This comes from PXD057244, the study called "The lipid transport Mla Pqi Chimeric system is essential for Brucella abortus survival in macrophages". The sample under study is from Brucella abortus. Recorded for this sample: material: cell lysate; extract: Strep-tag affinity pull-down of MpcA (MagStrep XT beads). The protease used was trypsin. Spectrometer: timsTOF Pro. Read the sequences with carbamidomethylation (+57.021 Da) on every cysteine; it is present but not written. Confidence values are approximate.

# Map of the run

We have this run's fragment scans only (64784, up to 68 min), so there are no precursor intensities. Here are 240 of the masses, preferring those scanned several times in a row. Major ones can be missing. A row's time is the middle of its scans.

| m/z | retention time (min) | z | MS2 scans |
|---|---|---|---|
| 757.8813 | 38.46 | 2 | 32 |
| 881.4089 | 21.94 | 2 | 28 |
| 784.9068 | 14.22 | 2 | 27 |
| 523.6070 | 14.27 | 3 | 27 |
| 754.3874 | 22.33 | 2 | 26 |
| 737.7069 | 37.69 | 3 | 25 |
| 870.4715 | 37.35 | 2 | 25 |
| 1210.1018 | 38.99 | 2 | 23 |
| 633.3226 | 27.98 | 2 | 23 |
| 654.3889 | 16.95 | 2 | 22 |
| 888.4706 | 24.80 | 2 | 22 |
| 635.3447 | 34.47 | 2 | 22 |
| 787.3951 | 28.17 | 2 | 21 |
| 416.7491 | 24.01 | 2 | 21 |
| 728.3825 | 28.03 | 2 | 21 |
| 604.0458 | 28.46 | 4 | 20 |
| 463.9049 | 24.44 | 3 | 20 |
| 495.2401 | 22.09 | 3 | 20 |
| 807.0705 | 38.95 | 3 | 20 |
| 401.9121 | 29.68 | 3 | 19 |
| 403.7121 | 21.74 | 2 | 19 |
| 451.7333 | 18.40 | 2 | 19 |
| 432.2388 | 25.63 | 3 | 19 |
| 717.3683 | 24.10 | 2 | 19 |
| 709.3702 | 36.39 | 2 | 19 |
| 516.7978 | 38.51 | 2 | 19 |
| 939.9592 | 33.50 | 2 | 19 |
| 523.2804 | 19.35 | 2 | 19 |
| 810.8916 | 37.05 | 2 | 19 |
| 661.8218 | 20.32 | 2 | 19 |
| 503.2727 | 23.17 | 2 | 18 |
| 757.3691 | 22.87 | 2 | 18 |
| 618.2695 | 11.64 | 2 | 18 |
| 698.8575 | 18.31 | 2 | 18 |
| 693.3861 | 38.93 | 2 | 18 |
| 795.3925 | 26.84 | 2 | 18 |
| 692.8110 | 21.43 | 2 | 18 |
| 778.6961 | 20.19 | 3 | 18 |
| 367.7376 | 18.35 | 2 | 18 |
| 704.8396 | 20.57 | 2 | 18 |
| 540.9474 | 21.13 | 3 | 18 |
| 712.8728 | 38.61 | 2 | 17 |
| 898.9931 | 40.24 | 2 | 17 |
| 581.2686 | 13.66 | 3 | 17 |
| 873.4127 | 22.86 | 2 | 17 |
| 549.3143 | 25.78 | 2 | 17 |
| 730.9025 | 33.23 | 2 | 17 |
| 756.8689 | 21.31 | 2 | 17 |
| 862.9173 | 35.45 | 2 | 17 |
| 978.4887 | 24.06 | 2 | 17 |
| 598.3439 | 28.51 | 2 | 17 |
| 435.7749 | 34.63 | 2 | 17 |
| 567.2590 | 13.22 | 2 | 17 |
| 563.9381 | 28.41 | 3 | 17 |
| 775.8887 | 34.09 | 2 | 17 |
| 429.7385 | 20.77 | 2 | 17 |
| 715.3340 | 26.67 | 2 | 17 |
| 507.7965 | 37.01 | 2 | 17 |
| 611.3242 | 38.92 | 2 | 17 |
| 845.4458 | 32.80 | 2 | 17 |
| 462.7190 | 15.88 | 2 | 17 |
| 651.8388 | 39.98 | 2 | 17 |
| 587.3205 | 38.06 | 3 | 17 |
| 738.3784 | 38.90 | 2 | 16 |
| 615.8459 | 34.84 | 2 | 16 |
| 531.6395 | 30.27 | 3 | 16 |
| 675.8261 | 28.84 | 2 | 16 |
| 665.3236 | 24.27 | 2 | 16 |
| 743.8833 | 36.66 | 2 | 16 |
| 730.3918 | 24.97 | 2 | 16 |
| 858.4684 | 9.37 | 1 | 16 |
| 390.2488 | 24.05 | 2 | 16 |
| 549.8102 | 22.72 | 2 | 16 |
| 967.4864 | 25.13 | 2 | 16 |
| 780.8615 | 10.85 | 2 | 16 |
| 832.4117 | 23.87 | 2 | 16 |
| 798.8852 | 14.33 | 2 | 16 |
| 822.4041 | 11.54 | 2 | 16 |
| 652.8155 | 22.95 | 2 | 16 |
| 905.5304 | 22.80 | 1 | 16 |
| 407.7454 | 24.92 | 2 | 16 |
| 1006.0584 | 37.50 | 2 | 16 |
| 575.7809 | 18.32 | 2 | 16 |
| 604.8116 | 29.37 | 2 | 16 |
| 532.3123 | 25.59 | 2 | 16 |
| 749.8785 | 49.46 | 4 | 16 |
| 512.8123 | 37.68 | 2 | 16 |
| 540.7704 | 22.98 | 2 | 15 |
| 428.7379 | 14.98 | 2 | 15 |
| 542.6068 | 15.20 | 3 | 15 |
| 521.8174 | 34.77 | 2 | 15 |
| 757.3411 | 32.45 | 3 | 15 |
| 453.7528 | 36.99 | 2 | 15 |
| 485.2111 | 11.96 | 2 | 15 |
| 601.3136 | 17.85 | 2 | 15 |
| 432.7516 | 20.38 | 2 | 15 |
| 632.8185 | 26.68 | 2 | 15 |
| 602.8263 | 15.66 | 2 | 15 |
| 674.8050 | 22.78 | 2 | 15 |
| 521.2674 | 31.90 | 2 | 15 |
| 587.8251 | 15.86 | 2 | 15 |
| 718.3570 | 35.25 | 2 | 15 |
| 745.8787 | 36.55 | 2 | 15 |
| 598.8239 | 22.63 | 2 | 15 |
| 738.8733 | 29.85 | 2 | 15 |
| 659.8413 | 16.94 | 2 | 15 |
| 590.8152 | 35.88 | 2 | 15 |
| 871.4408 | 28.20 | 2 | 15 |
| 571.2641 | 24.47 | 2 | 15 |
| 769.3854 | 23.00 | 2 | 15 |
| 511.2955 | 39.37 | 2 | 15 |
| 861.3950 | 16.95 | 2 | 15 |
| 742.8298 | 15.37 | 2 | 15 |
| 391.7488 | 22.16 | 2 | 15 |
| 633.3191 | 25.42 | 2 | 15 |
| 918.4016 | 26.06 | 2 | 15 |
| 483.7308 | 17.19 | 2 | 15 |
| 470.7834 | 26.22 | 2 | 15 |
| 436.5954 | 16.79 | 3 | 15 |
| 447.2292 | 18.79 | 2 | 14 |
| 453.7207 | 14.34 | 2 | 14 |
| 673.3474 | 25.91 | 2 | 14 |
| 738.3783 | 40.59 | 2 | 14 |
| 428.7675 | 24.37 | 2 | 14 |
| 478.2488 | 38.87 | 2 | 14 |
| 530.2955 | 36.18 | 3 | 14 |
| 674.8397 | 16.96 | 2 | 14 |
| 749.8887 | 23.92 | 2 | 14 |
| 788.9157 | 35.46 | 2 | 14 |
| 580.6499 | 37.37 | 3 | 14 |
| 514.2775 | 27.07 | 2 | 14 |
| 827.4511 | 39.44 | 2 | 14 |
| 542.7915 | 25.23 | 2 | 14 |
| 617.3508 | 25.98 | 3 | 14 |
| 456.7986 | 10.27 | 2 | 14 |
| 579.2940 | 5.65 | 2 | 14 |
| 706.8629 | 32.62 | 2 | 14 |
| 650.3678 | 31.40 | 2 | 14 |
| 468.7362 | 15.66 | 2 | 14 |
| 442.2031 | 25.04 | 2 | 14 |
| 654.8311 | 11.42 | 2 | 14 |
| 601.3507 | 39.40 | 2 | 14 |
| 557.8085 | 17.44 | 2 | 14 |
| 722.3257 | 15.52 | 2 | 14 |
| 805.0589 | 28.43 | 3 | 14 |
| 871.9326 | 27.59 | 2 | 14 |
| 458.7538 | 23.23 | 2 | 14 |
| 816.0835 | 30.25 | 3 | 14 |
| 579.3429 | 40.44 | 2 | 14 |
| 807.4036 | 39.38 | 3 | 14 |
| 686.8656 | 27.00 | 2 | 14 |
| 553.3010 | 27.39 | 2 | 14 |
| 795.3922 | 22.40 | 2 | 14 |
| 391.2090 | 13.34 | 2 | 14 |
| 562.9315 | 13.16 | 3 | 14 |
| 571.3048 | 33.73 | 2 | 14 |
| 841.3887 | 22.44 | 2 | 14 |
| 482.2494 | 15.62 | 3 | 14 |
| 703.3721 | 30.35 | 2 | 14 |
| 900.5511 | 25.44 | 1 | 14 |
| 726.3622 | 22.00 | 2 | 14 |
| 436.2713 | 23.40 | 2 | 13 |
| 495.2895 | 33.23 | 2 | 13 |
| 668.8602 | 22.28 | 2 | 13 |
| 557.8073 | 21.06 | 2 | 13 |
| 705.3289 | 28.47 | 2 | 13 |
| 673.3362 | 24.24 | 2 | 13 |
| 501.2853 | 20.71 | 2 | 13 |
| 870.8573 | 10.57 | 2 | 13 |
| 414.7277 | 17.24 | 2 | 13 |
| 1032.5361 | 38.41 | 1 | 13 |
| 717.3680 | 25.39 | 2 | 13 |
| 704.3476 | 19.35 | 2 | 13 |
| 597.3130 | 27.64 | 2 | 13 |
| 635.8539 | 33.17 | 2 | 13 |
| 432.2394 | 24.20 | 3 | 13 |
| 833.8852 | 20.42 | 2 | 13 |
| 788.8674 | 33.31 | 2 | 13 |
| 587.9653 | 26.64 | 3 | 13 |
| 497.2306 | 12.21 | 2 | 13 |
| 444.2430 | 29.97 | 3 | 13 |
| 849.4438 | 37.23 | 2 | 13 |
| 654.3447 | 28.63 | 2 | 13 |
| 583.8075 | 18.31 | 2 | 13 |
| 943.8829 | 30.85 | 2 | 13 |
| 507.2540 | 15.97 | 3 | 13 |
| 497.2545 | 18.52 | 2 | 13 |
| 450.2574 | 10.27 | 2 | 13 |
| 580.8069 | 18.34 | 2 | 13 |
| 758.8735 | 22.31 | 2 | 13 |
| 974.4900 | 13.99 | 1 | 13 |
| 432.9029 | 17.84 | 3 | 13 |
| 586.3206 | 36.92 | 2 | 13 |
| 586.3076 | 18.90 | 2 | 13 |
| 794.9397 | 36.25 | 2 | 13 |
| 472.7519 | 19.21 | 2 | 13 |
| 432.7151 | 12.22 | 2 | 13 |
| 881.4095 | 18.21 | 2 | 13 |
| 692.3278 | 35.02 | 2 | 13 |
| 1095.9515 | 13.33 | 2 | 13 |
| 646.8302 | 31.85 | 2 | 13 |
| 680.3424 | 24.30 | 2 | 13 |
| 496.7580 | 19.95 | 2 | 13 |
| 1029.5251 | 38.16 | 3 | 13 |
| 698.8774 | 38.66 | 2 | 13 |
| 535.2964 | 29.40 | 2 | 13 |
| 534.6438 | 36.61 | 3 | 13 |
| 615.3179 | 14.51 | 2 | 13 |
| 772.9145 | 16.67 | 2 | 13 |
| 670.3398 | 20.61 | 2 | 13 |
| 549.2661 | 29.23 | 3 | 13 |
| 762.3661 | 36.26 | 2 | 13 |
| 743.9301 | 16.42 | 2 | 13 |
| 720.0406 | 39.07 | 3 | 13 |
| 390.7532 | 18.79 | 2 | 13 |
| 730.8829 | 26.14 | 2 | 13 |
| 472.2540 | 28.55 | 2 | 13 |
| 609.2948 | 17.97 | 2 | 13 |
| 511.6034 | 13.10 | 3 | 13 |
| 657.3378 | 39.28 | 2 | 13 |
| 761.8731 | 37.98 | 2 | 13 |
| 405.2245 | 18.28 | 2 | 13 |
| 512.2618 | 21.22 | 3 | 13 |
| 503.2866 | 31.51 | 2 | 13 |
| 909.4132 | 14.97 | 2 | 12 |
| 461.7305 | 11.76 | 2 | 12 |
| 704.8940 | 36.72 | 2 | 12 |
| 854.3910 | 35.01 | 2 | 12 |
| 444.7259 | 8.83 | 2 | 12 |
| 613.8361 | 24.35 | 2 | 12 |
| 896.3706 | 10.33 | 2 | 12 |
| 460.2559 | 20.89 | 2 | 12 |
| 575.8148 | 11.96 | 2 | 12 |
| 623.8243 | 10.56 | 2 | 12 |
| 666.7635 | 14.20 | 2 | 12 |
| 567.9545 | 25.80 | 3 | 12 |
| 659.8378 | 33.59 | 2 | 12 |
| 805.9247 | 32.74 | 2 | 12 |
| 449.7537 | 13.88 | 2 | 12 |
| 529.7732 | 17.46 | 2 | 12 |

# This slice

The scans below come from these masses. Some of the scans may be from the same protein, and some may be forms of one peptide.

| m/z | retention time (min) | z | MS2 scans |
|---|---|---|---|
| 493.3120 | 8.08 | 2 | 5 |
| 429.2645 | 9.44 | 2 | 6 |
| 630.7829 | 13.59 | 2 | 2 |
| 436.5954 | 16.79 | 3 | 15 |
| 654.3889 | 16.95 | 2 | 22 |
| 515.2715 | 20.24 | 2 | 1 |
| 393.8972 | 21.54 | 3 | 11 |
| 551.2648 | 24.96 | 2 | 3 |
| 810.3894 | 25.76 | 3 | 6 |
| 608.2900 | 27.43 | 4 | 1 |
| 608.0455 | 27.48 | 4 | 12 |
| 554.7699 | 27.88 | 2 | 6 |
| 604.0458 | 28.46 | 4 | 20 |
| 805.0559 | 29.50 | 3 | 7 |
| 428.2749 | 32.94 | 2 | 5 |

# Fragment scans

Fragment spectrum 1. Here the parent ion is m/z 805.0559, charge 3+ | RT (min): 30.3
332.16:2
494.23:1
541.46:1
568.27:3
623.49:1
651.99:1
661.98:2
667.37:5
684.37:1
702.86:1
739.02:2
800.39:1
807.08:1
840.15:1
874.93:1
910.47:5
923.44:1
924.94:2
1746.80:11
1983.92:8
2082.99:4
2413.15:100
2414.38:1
Candidate: SLMVHVGGDNYSDKPEPLGGGGAR
P(correct): 60%
Other contenders: other, 40%
From: Superoxide dismutase [Cu-Zn] (sodC, P15453), if the peptide is right
Assignments: b3 332.16, b6 667.37, y8 684.37, y10 910.47, y19 2+ 923.44, y18 1746.80, prec 2413.15

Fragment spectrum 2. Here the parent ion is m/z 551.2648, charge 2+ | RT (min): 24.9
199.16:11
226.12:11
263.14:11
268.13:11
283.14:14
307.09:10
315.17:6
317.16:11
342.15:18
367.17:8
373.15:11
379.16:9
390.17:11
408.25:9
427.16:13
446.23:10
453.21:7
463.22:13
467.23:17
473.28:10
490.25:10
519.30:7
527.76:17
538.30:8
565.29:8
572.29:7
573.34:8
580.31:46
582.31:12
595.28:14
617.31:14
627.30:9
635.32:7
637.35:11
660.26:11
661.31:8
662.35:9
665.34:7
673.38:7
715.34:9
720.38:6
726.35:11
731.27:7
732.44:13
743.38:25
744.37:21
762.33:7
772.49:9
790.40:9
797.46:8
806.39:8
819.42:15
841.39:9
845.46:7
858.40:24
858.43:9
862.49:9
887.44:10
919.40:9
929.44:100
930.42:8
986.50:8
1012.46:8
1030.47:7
Candidate: ATADYLEYR
P(correct): 99%
From: Pyruvate dehydrogenase complex repressor (BruAb2_0172, Q579R8)
Assignments: b3-H2O 226.12, int ADYL 463.22, y3 467.23, y4 580.31, b6-H2O 617.31, y5-NH3 726.35, y5 743.38, y6-NH3 841.39, y6 858.40, y7 929.44, y8-H2O 1012.46, y8 1030.47

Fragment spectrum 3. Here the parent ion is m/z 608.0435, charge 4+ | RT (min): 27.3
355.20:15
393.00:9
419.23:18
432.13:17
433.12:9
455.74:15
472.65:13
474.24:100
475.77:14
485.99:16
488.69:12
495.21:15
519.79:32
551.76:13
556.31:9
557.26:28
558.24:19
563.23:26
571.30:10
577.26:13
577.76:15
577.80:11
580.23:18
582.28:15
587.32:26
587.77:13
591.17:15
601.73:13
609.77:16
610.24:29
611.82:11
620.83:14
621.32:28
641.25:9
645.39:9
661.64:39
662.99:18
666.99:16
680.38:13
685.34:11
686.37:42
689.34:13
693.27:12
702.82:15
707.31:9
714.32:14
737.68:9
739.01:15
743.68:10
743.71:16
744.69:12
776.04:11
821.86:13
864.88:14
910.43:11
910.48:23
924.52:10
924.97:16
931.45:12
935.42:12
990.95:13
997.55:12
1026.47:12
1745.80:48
Candidate: SLM(ox)VHVGGDNYSDKPEPLGGGGAR
P(correct): 90%
From: Superoxide dismutase [Cu-Zn] (sodC, P15453)
Assignments: int KPE 355.20, y10 2+ 455.74, y6 474.24, y11 2+ 519.79, y7 587.32, y13-H2O 2+ 611.82, y13 2+ 620.83, y20 3+ 661.64, y22 3+ 743.68, b16-NH3 2+ 864.88, y10 910.48, b10 1026.47, b16 1745.80

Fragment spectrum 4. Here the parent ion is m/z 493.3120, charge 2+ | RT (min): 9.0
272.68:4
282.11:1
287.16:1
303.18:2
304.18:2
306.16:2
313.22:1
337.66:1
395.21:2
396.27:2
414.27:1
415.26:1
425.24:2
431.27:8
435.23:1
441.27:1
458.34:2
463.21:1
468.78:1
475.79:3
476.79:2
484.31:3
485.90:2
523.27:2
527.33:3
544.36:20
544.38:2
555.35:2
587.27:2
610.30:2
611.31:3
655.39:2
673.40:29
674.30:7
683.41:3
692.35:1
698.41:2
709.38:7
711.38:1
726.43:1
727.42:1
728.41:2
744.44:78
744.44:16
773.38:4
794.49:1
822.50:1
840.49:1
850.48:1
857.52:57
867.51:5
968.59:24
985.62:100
Candidate: KLAEIKQR
P(correct): 99%
From: Superoxide dismutase [Cu-Zn] (sodC, P15453)
Assignments: y4 2+ 272.68, y2 303.18, b3 313.22, b4-NH3 425.24, y3 431.27, prec-H2O 2+ 484.31, y4-NH3 527.33, y4 544.36, b5 555.35, y5-H2O 655.39, y5 673.40, y6-H2O 726.43, y6-NH3 727.42, y6 744.44, y7-NH3 840.49, y7 857.52, prec 985.62

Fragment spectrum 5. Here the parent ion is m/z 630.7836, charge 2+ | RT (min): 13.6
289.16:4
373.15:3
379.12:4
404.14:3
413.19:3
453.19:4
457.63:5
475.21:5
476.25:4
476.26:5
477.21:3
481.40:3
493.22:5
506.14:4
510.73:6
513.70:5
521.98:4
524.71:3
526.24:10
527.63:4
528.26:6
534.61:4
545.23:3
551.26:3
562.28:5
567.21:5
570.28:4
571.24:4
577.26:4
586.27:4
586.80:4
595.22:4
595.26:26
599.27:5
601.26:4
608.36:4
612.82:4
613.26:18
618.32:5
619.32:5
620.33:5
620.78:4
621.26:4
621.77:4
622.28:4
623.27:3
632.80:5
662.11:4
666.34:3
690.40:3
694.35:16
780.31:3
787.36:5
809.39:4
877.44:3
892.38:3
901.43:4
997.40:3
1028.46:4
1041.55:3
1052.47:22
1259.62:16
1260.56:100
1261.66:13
Candidate: AHGADDFATEAR
P(correct): 90%
From: Pyruvate dehydrogenase complex repressor (BruAb2_0172, Q579R8)
Assignments: y4 476.25, b6 567.21, y11-H2O 2+ 586.27, y11 2+ 595.26, prec-H2O 2+ 621.77, y6 694.35, y7 809.39, b10-H2O 997.40, y10 1052.47, prec 1260.56

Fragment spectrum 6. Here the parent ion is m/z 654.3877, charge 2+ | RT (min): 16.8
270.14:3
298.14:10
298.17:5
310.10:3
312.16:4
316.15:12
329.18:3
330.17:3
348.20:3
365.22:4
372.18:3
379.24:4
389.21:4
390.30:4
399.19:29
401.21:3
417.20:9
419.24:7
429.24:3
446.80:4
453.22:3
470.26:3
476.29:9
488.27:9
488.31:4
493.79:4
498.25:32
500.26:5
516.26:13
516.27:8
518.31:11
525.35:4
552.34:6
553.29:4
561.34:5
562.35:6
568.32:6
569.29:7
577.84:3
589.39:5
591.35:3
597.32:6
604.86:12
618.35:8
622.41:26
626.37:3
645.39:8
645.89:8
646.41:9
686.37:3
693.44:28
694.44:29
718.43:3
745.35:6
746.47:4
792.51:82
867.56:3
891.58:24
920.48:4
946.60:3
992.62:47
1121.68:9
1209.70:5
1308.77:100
Candidate: VSETVVAPHLKK
P(correct): 99%
From: Superoxide dismutase [Cu-Zn] (sodC, P15453)
Assignments: b3-H2O 298.14, b3 316.15, int ETV 330.17, int PHL 348.20, int HLK 379.24, b4-H2O 399.19, b4 417.20, int APHL 419.24, a5 488.27, y9-NH3 2+ 488.31, b5-H2O 498.25, b5 516.27, y4 525.35, y10-H2O 2+ 552.34, y10 2+ 561.34, b6-H2O 597.32, y11 2+ 604.86, y5 622.41, prec-H2O 2+ 645.39, prec-NH3 2+ 645.89, b7 686.37, y6 693.44, y7 792.51, y8 891.58, b9 920.48, y9 992.62, y10 1121.68

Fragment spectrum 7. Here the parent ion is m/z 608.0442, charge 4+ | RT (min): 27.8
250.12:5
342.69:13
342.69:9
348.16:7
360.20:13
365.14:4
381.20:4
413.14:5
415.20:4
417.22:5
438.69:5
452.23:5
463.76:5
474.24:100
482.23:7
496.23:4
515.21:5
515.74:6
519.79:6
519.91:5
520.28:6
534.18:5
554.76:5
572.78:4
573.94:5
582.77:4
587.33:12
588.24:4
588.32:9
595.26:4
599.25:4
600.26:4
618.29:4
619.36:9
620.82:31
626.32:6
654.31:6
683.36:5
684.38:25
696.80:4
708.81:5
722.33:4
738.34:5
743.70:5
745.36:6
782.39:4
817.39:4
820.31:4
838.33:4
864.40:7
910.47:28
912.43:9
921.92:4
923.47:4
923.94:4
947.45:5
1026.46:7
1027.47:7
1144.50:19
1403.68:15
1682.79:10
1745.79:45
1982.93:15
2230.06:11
Same precursor as scan 3 and at about the same time. Recurring here: that scan's b10, b16, y6, y7, y10, y11 2+ and y13 2+.
Candidate: SLM(ox)VHVGGDNYSDKPEPLGGGGAR
P(correct): 99%
From: Superoxide dismutase [Cu-Zn] (sodC, P15453)
Assignments: y8 2+ 342.69, b3 348.16, y4 360.20, y5 417.22, y6 474.24, y11 2+ 519.79, y7 587.33, b11 2+ 595.26, b6-CH4SO 619.36, y13 2+ 620.82, b6 683.36, y8 684.38, b16-H2O 2+ 864.40, y10 910.47, b9 912.43, b17 2+ 921.92, b10 1026.46, y14 1403.68, b16 1745.79, y20 1982.93

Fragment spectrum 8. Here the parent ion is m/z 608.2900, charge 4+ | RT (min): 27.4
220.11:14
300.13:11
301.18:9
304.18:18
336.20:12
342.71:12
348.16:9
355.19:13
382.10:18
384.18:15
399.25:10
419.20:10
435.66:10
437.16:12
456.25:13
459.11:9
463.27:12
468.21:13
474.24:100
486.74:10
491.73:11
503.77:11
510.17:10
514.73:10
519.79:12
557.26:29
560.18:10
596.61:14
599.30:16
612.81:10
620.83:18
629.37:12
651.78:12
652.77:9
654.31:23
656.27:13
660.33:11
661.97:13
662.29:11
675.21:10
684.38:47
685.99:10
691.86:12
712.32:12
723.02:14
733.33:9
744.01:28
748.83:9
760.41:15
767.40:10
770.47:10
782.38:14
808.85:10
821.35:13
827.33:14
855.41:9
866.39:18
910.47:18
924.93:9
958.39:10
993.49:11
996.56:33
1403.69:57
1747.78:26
Compared with scan 7, this peptide measures about 0.98 Da heavier. Recurring here: scan 7's b3, y6, y8, y10, y11 2+, y13 2+ and y14.
Candidate: SLM(ox)VHVGGDN(deam)YSDKPEPLGGGGAR
P(correct): 75%
Other contenders: SLM(ox)VHVGGDNYSDKPEPLGGGGAR at M+1, 5%; other, 20%
From: Superoxide dismutase [Cu-Zn] (sodC, P15453), if the peptide is right
Assignments (first sequence): int VHV 336.20, b3 348.16, int KPE 355.19, y6 474.24, y11 2+ 519.79, y13 2+ 620.83, y20 3+ 661.97, y8 684.38, y22 3+ 744.01, y16-NH3 2+ 808.85, y10 910.47, y14 1403.69, y18 1747.78

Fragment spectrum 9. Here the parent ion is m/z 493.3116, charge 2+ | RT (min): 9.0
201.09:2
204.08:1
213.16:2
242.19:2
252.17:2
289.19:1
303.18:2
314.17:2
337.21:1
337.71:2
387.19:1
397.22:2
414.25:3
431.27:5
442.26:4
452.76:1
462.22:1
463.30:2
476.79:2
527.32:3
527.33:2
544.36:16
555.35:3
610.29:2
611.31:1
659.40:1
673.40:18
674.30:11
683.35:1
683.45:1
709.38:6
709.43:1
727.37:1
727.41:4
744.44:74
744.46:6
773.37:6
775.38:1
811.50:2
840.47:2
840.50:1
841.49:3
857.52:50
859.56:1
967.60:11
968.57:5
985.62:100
The same precursor as scan 4 and at about the same time. The peaks in common include scan 4's b5, y2, y3, y4, y5, y6 and y7.
Candidate: KLAEIKQR
P(correct): 99%
From: Superoxide dismutase [Cu-Zn] (sodC, P15453)
Assignments: int AE 201.09, b2 242.19, y2 303.18, int LAE 314.17, y5 2+ 337.21, y3-NH3 414.25, y3 431.27, b4 442.26, y4-NH3 527.33, y4 544.36, b5 555.35, y5 673.40, b6 683.45, y6-NH3 727.41, y6 744.44, b7 811.50, y7-NH3 840.50, y7 857.52, prec 985.62

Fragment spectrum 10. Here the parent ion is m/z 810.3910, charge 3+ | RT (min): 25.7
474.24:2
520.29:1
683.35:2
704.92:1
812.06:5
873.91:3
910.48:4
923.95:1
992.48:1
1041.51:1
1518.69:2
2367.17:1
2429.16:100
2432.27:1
The same neutral mass as scan 7, at another charge, but 2 min earlier. Shared peaks include scan 7's b6, y6 and y10.
Candidate: SLM(ox)VHVGGDNYSDKPEPLGGGGAR
P(correct): 60%
Other contenders: other, 40%
From: Superoxide dismutase [Cu-Zn] (sodC, P15453), if the peptide is right
Assignments: y6 474.24, b5-CH4SO 520.29, b6 683.35, y18 2+ 873.91, y10 910.48, y21 2+ 1041.51, prec 2429.16

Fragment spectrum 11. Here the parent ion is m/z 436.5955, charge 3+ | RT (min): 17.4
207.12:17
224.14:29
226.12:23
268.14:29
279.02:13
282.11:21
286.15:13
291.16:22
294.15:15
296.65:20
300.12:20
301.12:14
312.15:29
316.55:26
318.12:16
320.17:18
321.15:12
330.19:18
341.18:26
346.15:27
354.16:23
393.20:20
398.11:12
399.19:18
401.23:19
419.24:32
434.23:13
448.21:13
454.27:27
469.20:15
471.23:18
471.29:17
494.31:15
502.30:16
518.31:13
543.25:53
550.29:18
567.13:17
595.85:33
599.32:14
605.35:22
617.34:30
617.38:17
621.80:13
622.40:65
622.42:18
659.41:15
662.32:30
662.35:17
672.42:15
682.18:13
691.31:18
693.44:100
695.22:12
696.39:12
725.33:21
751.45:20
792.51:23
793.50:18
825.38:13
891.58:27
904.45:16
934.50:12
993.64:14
The same neutral mass as scan 6, in a different charge state. The peaks in common include that scan's y5, y6, y7 and y8.
Candidate: VSETVVAPHLKK
P(correct): 90%
From: Superoxide dismutase [Cu-Zn] (sodC, P15453)
Assignments: b4-H2O 399.19, y11-H2O 2+ 595.85, y5 622.40, y6 693.44, y7 792.51, y8 891.58

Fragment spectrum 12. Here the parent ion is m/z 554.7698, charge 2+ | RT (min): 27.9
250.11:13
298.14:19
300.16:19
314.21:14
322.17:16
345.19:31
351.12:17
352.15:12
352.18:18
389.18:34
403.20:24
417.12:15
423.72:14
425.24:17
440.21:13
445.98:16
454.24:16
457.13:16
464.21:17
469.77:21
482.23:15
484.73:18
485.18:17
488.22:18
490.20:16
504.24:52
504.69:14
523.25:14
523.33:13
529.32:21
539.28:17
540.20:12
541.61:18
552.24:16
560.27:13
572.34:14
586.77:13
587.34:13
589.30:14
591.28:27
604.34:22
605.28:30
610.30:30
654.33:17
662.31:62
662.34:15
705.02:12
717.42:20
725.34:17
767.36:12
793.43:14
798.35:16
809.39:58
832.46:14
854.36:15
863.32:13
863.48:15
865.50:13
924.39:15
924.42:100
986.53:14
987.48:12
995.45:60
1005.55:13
Candidate: LADFASPEMK
P(correct): 99%
From: Asparaginase (BruAb1_0577, Q57EH8)
Assignments: b3 300.16, y3-H2O 389.18, int FASP 403.20, y4 504.24, y5 591.28, b6 605.28, y6 662.31, y7 809.39, y8 924.42, y9 995.45

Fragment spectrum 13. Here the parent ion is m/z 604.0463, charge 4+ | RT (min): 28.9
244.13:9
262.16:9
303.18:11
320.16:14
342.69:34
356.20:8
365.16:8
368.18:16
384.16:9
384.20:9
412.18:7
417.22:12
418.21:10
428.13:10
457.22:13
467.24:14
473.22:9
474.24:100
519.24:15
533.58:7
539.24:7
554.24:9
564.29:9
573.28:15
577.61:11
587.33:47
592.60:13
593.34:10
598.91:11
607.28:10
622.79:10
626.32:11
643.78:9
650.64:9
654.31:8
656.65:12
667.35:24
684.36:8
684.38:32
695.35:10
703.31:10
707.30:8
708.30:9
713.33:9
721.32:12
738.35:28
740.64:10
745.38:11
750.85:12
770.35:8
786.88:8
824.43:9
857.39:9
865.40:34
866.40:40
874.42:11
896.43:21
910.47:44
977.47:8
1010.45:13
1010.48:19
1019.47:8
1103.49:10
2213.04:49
Relative to scan 3, the neutral mass is about 15.99 Da lighter. Recurring here: that scan's y6, y7 and y10. Moved by the same mass, divided by the ion's charge: that scan's b10 to 1010.48, y22 3+ to 738.35.
Candidate: SLMVHVGGDNYSDKPEPLGGGGAR
P(correct): 90%
From: Superoxide dismutase [Cu-Zn] (sodC, P15453)
Assignments: int DK 244.13, y3 303.18, y8 2+ 342.69, int MVH 368.18, y5 417.22, y6-NH3 457.22, int MVHV 467.24, y6 474.24, y7 587.33, b6 667.35, y8 684.38, y22 3+ 738.35, y15-NH3 2+ 750.85, b16 2+ 865.40, b9 896.43, y10 910.47, b10 1010.48, y22 2213.04

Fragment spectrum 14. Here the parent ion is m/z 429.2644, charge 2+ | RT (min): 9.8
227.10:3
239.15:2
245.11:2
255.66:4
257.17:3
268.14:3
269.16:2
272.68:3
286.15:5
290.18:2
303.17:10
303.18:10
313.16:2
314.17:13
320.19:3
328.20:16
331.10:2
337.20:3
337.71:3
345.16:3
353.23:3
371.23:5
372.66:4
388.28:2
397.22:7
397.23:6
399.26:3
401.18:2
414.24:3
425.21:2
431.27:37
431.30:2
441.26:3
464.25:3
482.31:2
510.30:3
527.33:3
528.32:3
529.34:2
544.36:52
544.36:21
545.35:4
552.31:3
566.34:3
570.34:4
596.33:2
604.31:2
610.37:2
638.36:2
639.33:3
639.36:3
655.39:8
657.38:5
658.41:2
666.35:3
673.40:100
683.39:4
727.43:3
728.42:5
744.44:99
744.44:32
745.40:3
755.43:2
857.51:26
Relative to scan 9, the neutral mass is about 128.09 Da lighter. Shared peaks include that scan's y2, y3, y4, y5, y5 2+ and y6. Moved by the same mass: that scan's b4 to 314.17 (b3 here).
Candidate: LAEIKQR
P(correct): 99%
From: Superoxide dismutase [Cu-Zn] (sodC, P15453)
Assignments: y4 2+ 272.68, y2-NH3 286.15, y2 303.18, b3 314.17, y5-H2O 2+ 328.20, y5 2+ 337.20, int EIK 371.23, y3-NH3 414.24, y3 431.27, y4-NH3 527.33, y4 544.36, y5-H2O 655.39, y5 673.40, y6 744.44

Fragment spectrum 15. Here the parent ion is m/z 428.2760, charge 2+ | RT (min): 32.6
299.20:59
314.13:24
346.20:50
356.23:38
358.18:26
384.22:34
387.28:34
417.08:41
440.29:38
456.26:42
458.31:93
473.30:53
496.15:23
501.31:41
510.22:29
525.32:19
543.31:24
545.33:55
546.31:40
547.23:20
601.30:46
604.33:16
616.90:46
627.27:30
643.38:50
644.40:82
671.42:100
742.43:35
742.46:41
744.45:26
Candidate: unknown

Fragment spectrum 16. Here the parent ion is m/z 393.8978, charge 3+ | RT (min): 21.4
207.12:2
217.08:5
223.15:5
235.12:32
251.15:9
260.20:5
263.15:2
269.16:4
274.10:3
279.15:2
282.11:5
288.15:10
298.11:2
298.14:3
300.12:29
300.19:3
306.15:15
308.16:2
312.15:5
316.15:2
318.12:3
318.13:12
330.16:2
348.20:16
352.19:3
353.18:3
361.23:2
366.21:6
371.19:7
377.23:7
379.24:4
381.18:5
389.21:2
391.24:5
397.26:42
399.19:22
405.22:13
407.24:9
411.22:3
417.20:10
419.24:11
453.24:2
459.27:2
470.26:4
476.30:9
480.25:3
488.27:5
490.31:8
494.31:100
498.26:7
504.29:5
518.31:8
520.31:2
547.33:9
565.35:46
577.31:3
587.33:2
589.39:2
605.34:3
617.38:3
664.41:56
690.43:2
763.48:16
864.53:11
Compared with scan 6, this peptide measures about 128.09 Da lighter. Shared peaks include that scan's b3 and b4. Moved by the same mass: that scan's y4 to 397.26 (y3 here), y5 to 494.31 (y4 here), y6 to 565.35 (y5 here), y7 to 664.41 (y6 here), y8 to 763.48 (y7 here).
Candidate: VSETVVAPHLK
P(correct): 99%
From: Superoxide dismutase [Cu-Zn] (sodC, P15453)
Assignments: int PH-CO 207.12, int SE 217.08, int HL-CO 223.15, int PH 235.12, int HL 251.15, y2 260.20, b3-H2O 298.14, int SET-H2O 300.12, int TVV 300.19, int APH 306.15, b3 316.15, int SET 318.13, int PHL 348.20, y3-H2O 379.24, a4 389.21, y3 397.26, b4-H2O 399.19, int VAPH 405.22, b4 417.20, int APHL 419.24, y4-H2O 476.30, y4 494.31, b5-H2O 498.26, y5 565.35, y6 664.41, y7 763.48, y8 864.53

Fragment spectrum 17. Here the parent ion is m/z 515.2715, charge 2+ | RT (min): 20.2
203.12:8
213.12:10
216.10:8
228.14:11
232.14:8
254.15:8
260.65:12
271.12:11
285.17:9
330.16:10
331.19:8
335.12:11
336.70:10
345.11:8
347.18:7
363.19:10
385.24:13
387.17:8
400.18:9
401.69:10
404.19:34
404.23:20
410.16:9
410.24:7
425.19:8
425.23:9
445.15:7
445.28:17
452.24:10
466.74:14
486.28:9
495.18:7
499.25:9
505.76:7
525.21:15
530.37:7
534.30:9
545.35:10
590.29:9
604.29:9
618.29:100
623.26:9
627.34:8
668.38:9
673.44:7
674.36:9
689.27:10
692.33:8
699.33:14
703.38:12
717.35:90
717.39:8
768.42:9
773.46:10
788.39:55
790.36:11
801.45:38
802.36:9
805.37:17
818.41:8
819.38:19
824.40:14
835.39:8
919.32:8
Candidate: GAIAVVDGDGR
P(correct): 99%
From: Asparaginase (BruAb1_0577, Q57EH8)
Assignments: y2 232.14, y4-NH3 387.17, y4 404.19, y6 618.29, y7 717.35, y8 788.39

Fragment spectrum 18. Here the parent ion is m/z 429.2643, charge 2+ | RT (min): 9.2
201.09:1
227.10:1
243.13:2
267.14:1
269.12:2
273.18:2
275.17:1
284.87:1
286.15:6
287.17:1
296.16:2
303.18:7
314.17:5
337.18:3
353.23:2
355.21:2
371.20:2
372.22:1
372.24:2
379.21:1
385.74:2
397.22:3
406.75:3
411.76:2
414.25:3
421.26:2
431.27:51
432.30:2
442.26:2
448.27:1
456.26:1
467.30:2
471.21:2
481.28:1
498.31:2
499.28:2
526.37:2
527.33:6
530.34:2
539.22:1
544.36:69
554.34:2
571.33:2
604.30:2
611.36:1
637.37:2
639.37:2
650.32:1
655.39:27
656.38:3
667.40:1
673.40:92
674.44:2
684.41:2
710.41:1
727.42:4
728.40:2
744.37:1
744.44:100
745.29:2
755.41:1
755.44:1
Same precursor as scan 14. Recurring here: that scan's b3, y2, y3, y4, y5 and y6.
Candidate: LAEIKQR
P(correct): 99%
From: Superoxide dismutase [Cu-Zn] (sodC, P15453)
Assignments: int AE 201.09, y2-NH3 286.15, b3-H2O 296.16, y2 303.18, b3 314.17, y3-NH3 414.25, y3 431.27, int AEIK 442.26, int EIKQ 499.28, y4-NH3 527.33, y4 544.36, y5-H2O 655.39, y5-NH3 656.38, y5 673.40, y6-NH3 727.42, y6 744.44

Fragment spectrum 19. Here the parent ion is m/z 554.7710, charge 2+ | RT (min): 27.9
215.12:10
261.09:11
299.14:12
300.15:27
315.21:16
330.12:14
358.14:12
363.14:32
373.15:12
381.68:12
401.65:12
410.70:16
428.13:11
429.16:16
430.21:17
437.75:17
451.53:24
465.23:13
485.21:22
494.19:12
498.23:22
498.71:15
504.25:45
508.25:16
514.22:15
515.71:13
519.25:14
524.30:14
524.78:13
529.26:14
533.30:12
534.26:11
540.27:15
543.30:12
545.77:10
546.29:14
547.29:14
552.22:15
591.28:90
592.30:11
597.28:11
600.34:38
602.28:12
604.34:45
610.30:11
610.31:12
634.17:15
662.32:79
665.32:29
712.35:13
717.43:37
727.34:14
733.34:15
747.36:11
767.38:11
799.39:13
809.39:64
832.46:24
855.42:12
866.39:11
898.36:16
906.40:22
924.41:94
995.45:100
Same precursor as scan 12 and at about the same time. Recurring here: scan 12's b3, y4, y5, y6, y7, y8 and y9.
Candidate: LADFASPEMK
P(correct): 99%
From: Asparaginase (BruAb1_0577, Q57EH8)
Assignments: b3 300.15, int PEM 358.14, y4 504.25, y5 591.28, y6 662.32, y7 809.39, y8-H2O 906.40, y8 924.41, y9 995.45

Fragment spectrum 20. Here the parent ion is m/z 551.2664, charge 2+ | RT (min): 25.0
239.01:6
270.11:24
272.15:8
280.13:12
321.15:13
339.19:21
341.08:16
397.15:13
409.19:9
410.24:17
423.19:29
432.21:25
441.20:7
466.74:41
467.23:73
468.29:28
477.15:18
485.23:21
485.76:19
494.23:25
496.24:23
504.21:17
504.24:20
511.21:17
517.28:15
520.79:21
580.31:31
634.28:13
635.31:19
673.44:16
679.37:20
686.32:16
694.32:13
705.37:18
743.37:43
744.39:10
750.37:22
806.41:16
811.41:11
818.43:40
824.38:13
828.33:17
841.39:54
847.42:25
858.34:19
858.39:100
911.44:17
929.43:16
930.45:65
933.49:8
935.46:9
Same precursor as scan 2 and at about the same time. Shared peaks include that scan's y3, y4, y6 and y7.
Candidate: ATADYLEYR
P(correct): 99%
From: Pyruvate dehydrogenase complex repressor (BruAb2_0172, Q579R8)
Assignments: y2-NH3 321.15, y3 467.23, b5-H2O 504.21, y4 580.31, b6 635.31, y5 743.37, y6-NH3 841.39, y6 858.39, y7-H2O 911.44, y7 929.43

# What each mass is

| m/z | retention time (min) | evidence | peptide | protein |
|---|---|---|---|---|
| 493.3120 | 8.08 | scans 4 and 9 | KLAEIKQR | sodC |
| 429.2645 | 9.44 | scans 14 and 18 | LAEIKQR | sodC |
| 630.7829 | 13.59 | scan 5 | AHGADDFATEAR | Pyruvate dehydrogenase complex repressor (Q579R8) |
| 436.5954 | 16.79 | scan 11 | VSETVVAPHLKK | sodC |
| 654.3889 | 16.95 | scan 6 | VSETVVAPHLKK | sodC |
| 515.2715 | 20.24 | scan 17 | GAIAVVDGDGR | Asparaginase (Q57EH8) |
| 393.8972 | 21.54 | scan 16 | VSETVVAPHLK | sodC |
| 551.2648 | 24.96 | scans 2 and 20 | ATADYLEYR | Pyruvate dehydrogenase complex repressor (Q579R8) |
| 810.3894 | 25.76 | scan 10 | SLM(ox)VHVGGDNYSDKPEPLGGGGAR (uncertain) | sodC, if the peptide is right |
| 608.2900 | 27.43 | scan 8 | SLM(ox)VHVGGDN(deam)YSDKPEPLGGGGAR (uncertain) | sodC, if the peptide is right |
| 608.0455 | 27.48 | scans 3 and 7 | SLM(ox)VHVGGDNYSDKPEPLGGGGAR | sodC |
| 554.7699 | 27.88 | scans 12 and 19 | LADFASPEMK | Asparaginase (Q57EH8) |
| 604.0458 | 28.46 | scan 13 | SLMVHVGGDNYSDKPEPLGGGGAR | sodC |
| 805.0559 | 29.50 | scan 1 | SLMVHVGGDNYSDKPEPLGGGGAR (uncertain) | sodC, if the peptide is right |
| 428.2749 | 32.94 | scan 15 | not assigned | - |

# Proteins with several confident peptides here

- Scans 2, 5 and 20: 2 peptides of Pyruvate dehydrogenase complex repressor (BruAb2_0172, Q579R8). These scans cover residues 99-107 and 140-151 of its 270 residues.
- Scans 3, 4, 6, 7, 9, 11, 13, 14, 16 and 18: 5 peptides of Superoxide dismutase [Cu-Zn] (sodC, P15453). These scans cover residues 124-166 of its 173 residues. Scans 1, 8 and 10 may belong here too.
- Scans 12, 17 and 19: 2 peptides of Asparaginase (BruAb1_0577, Q57EH8). These scans cover residues 22-32 and 309-318 of its 340 residues.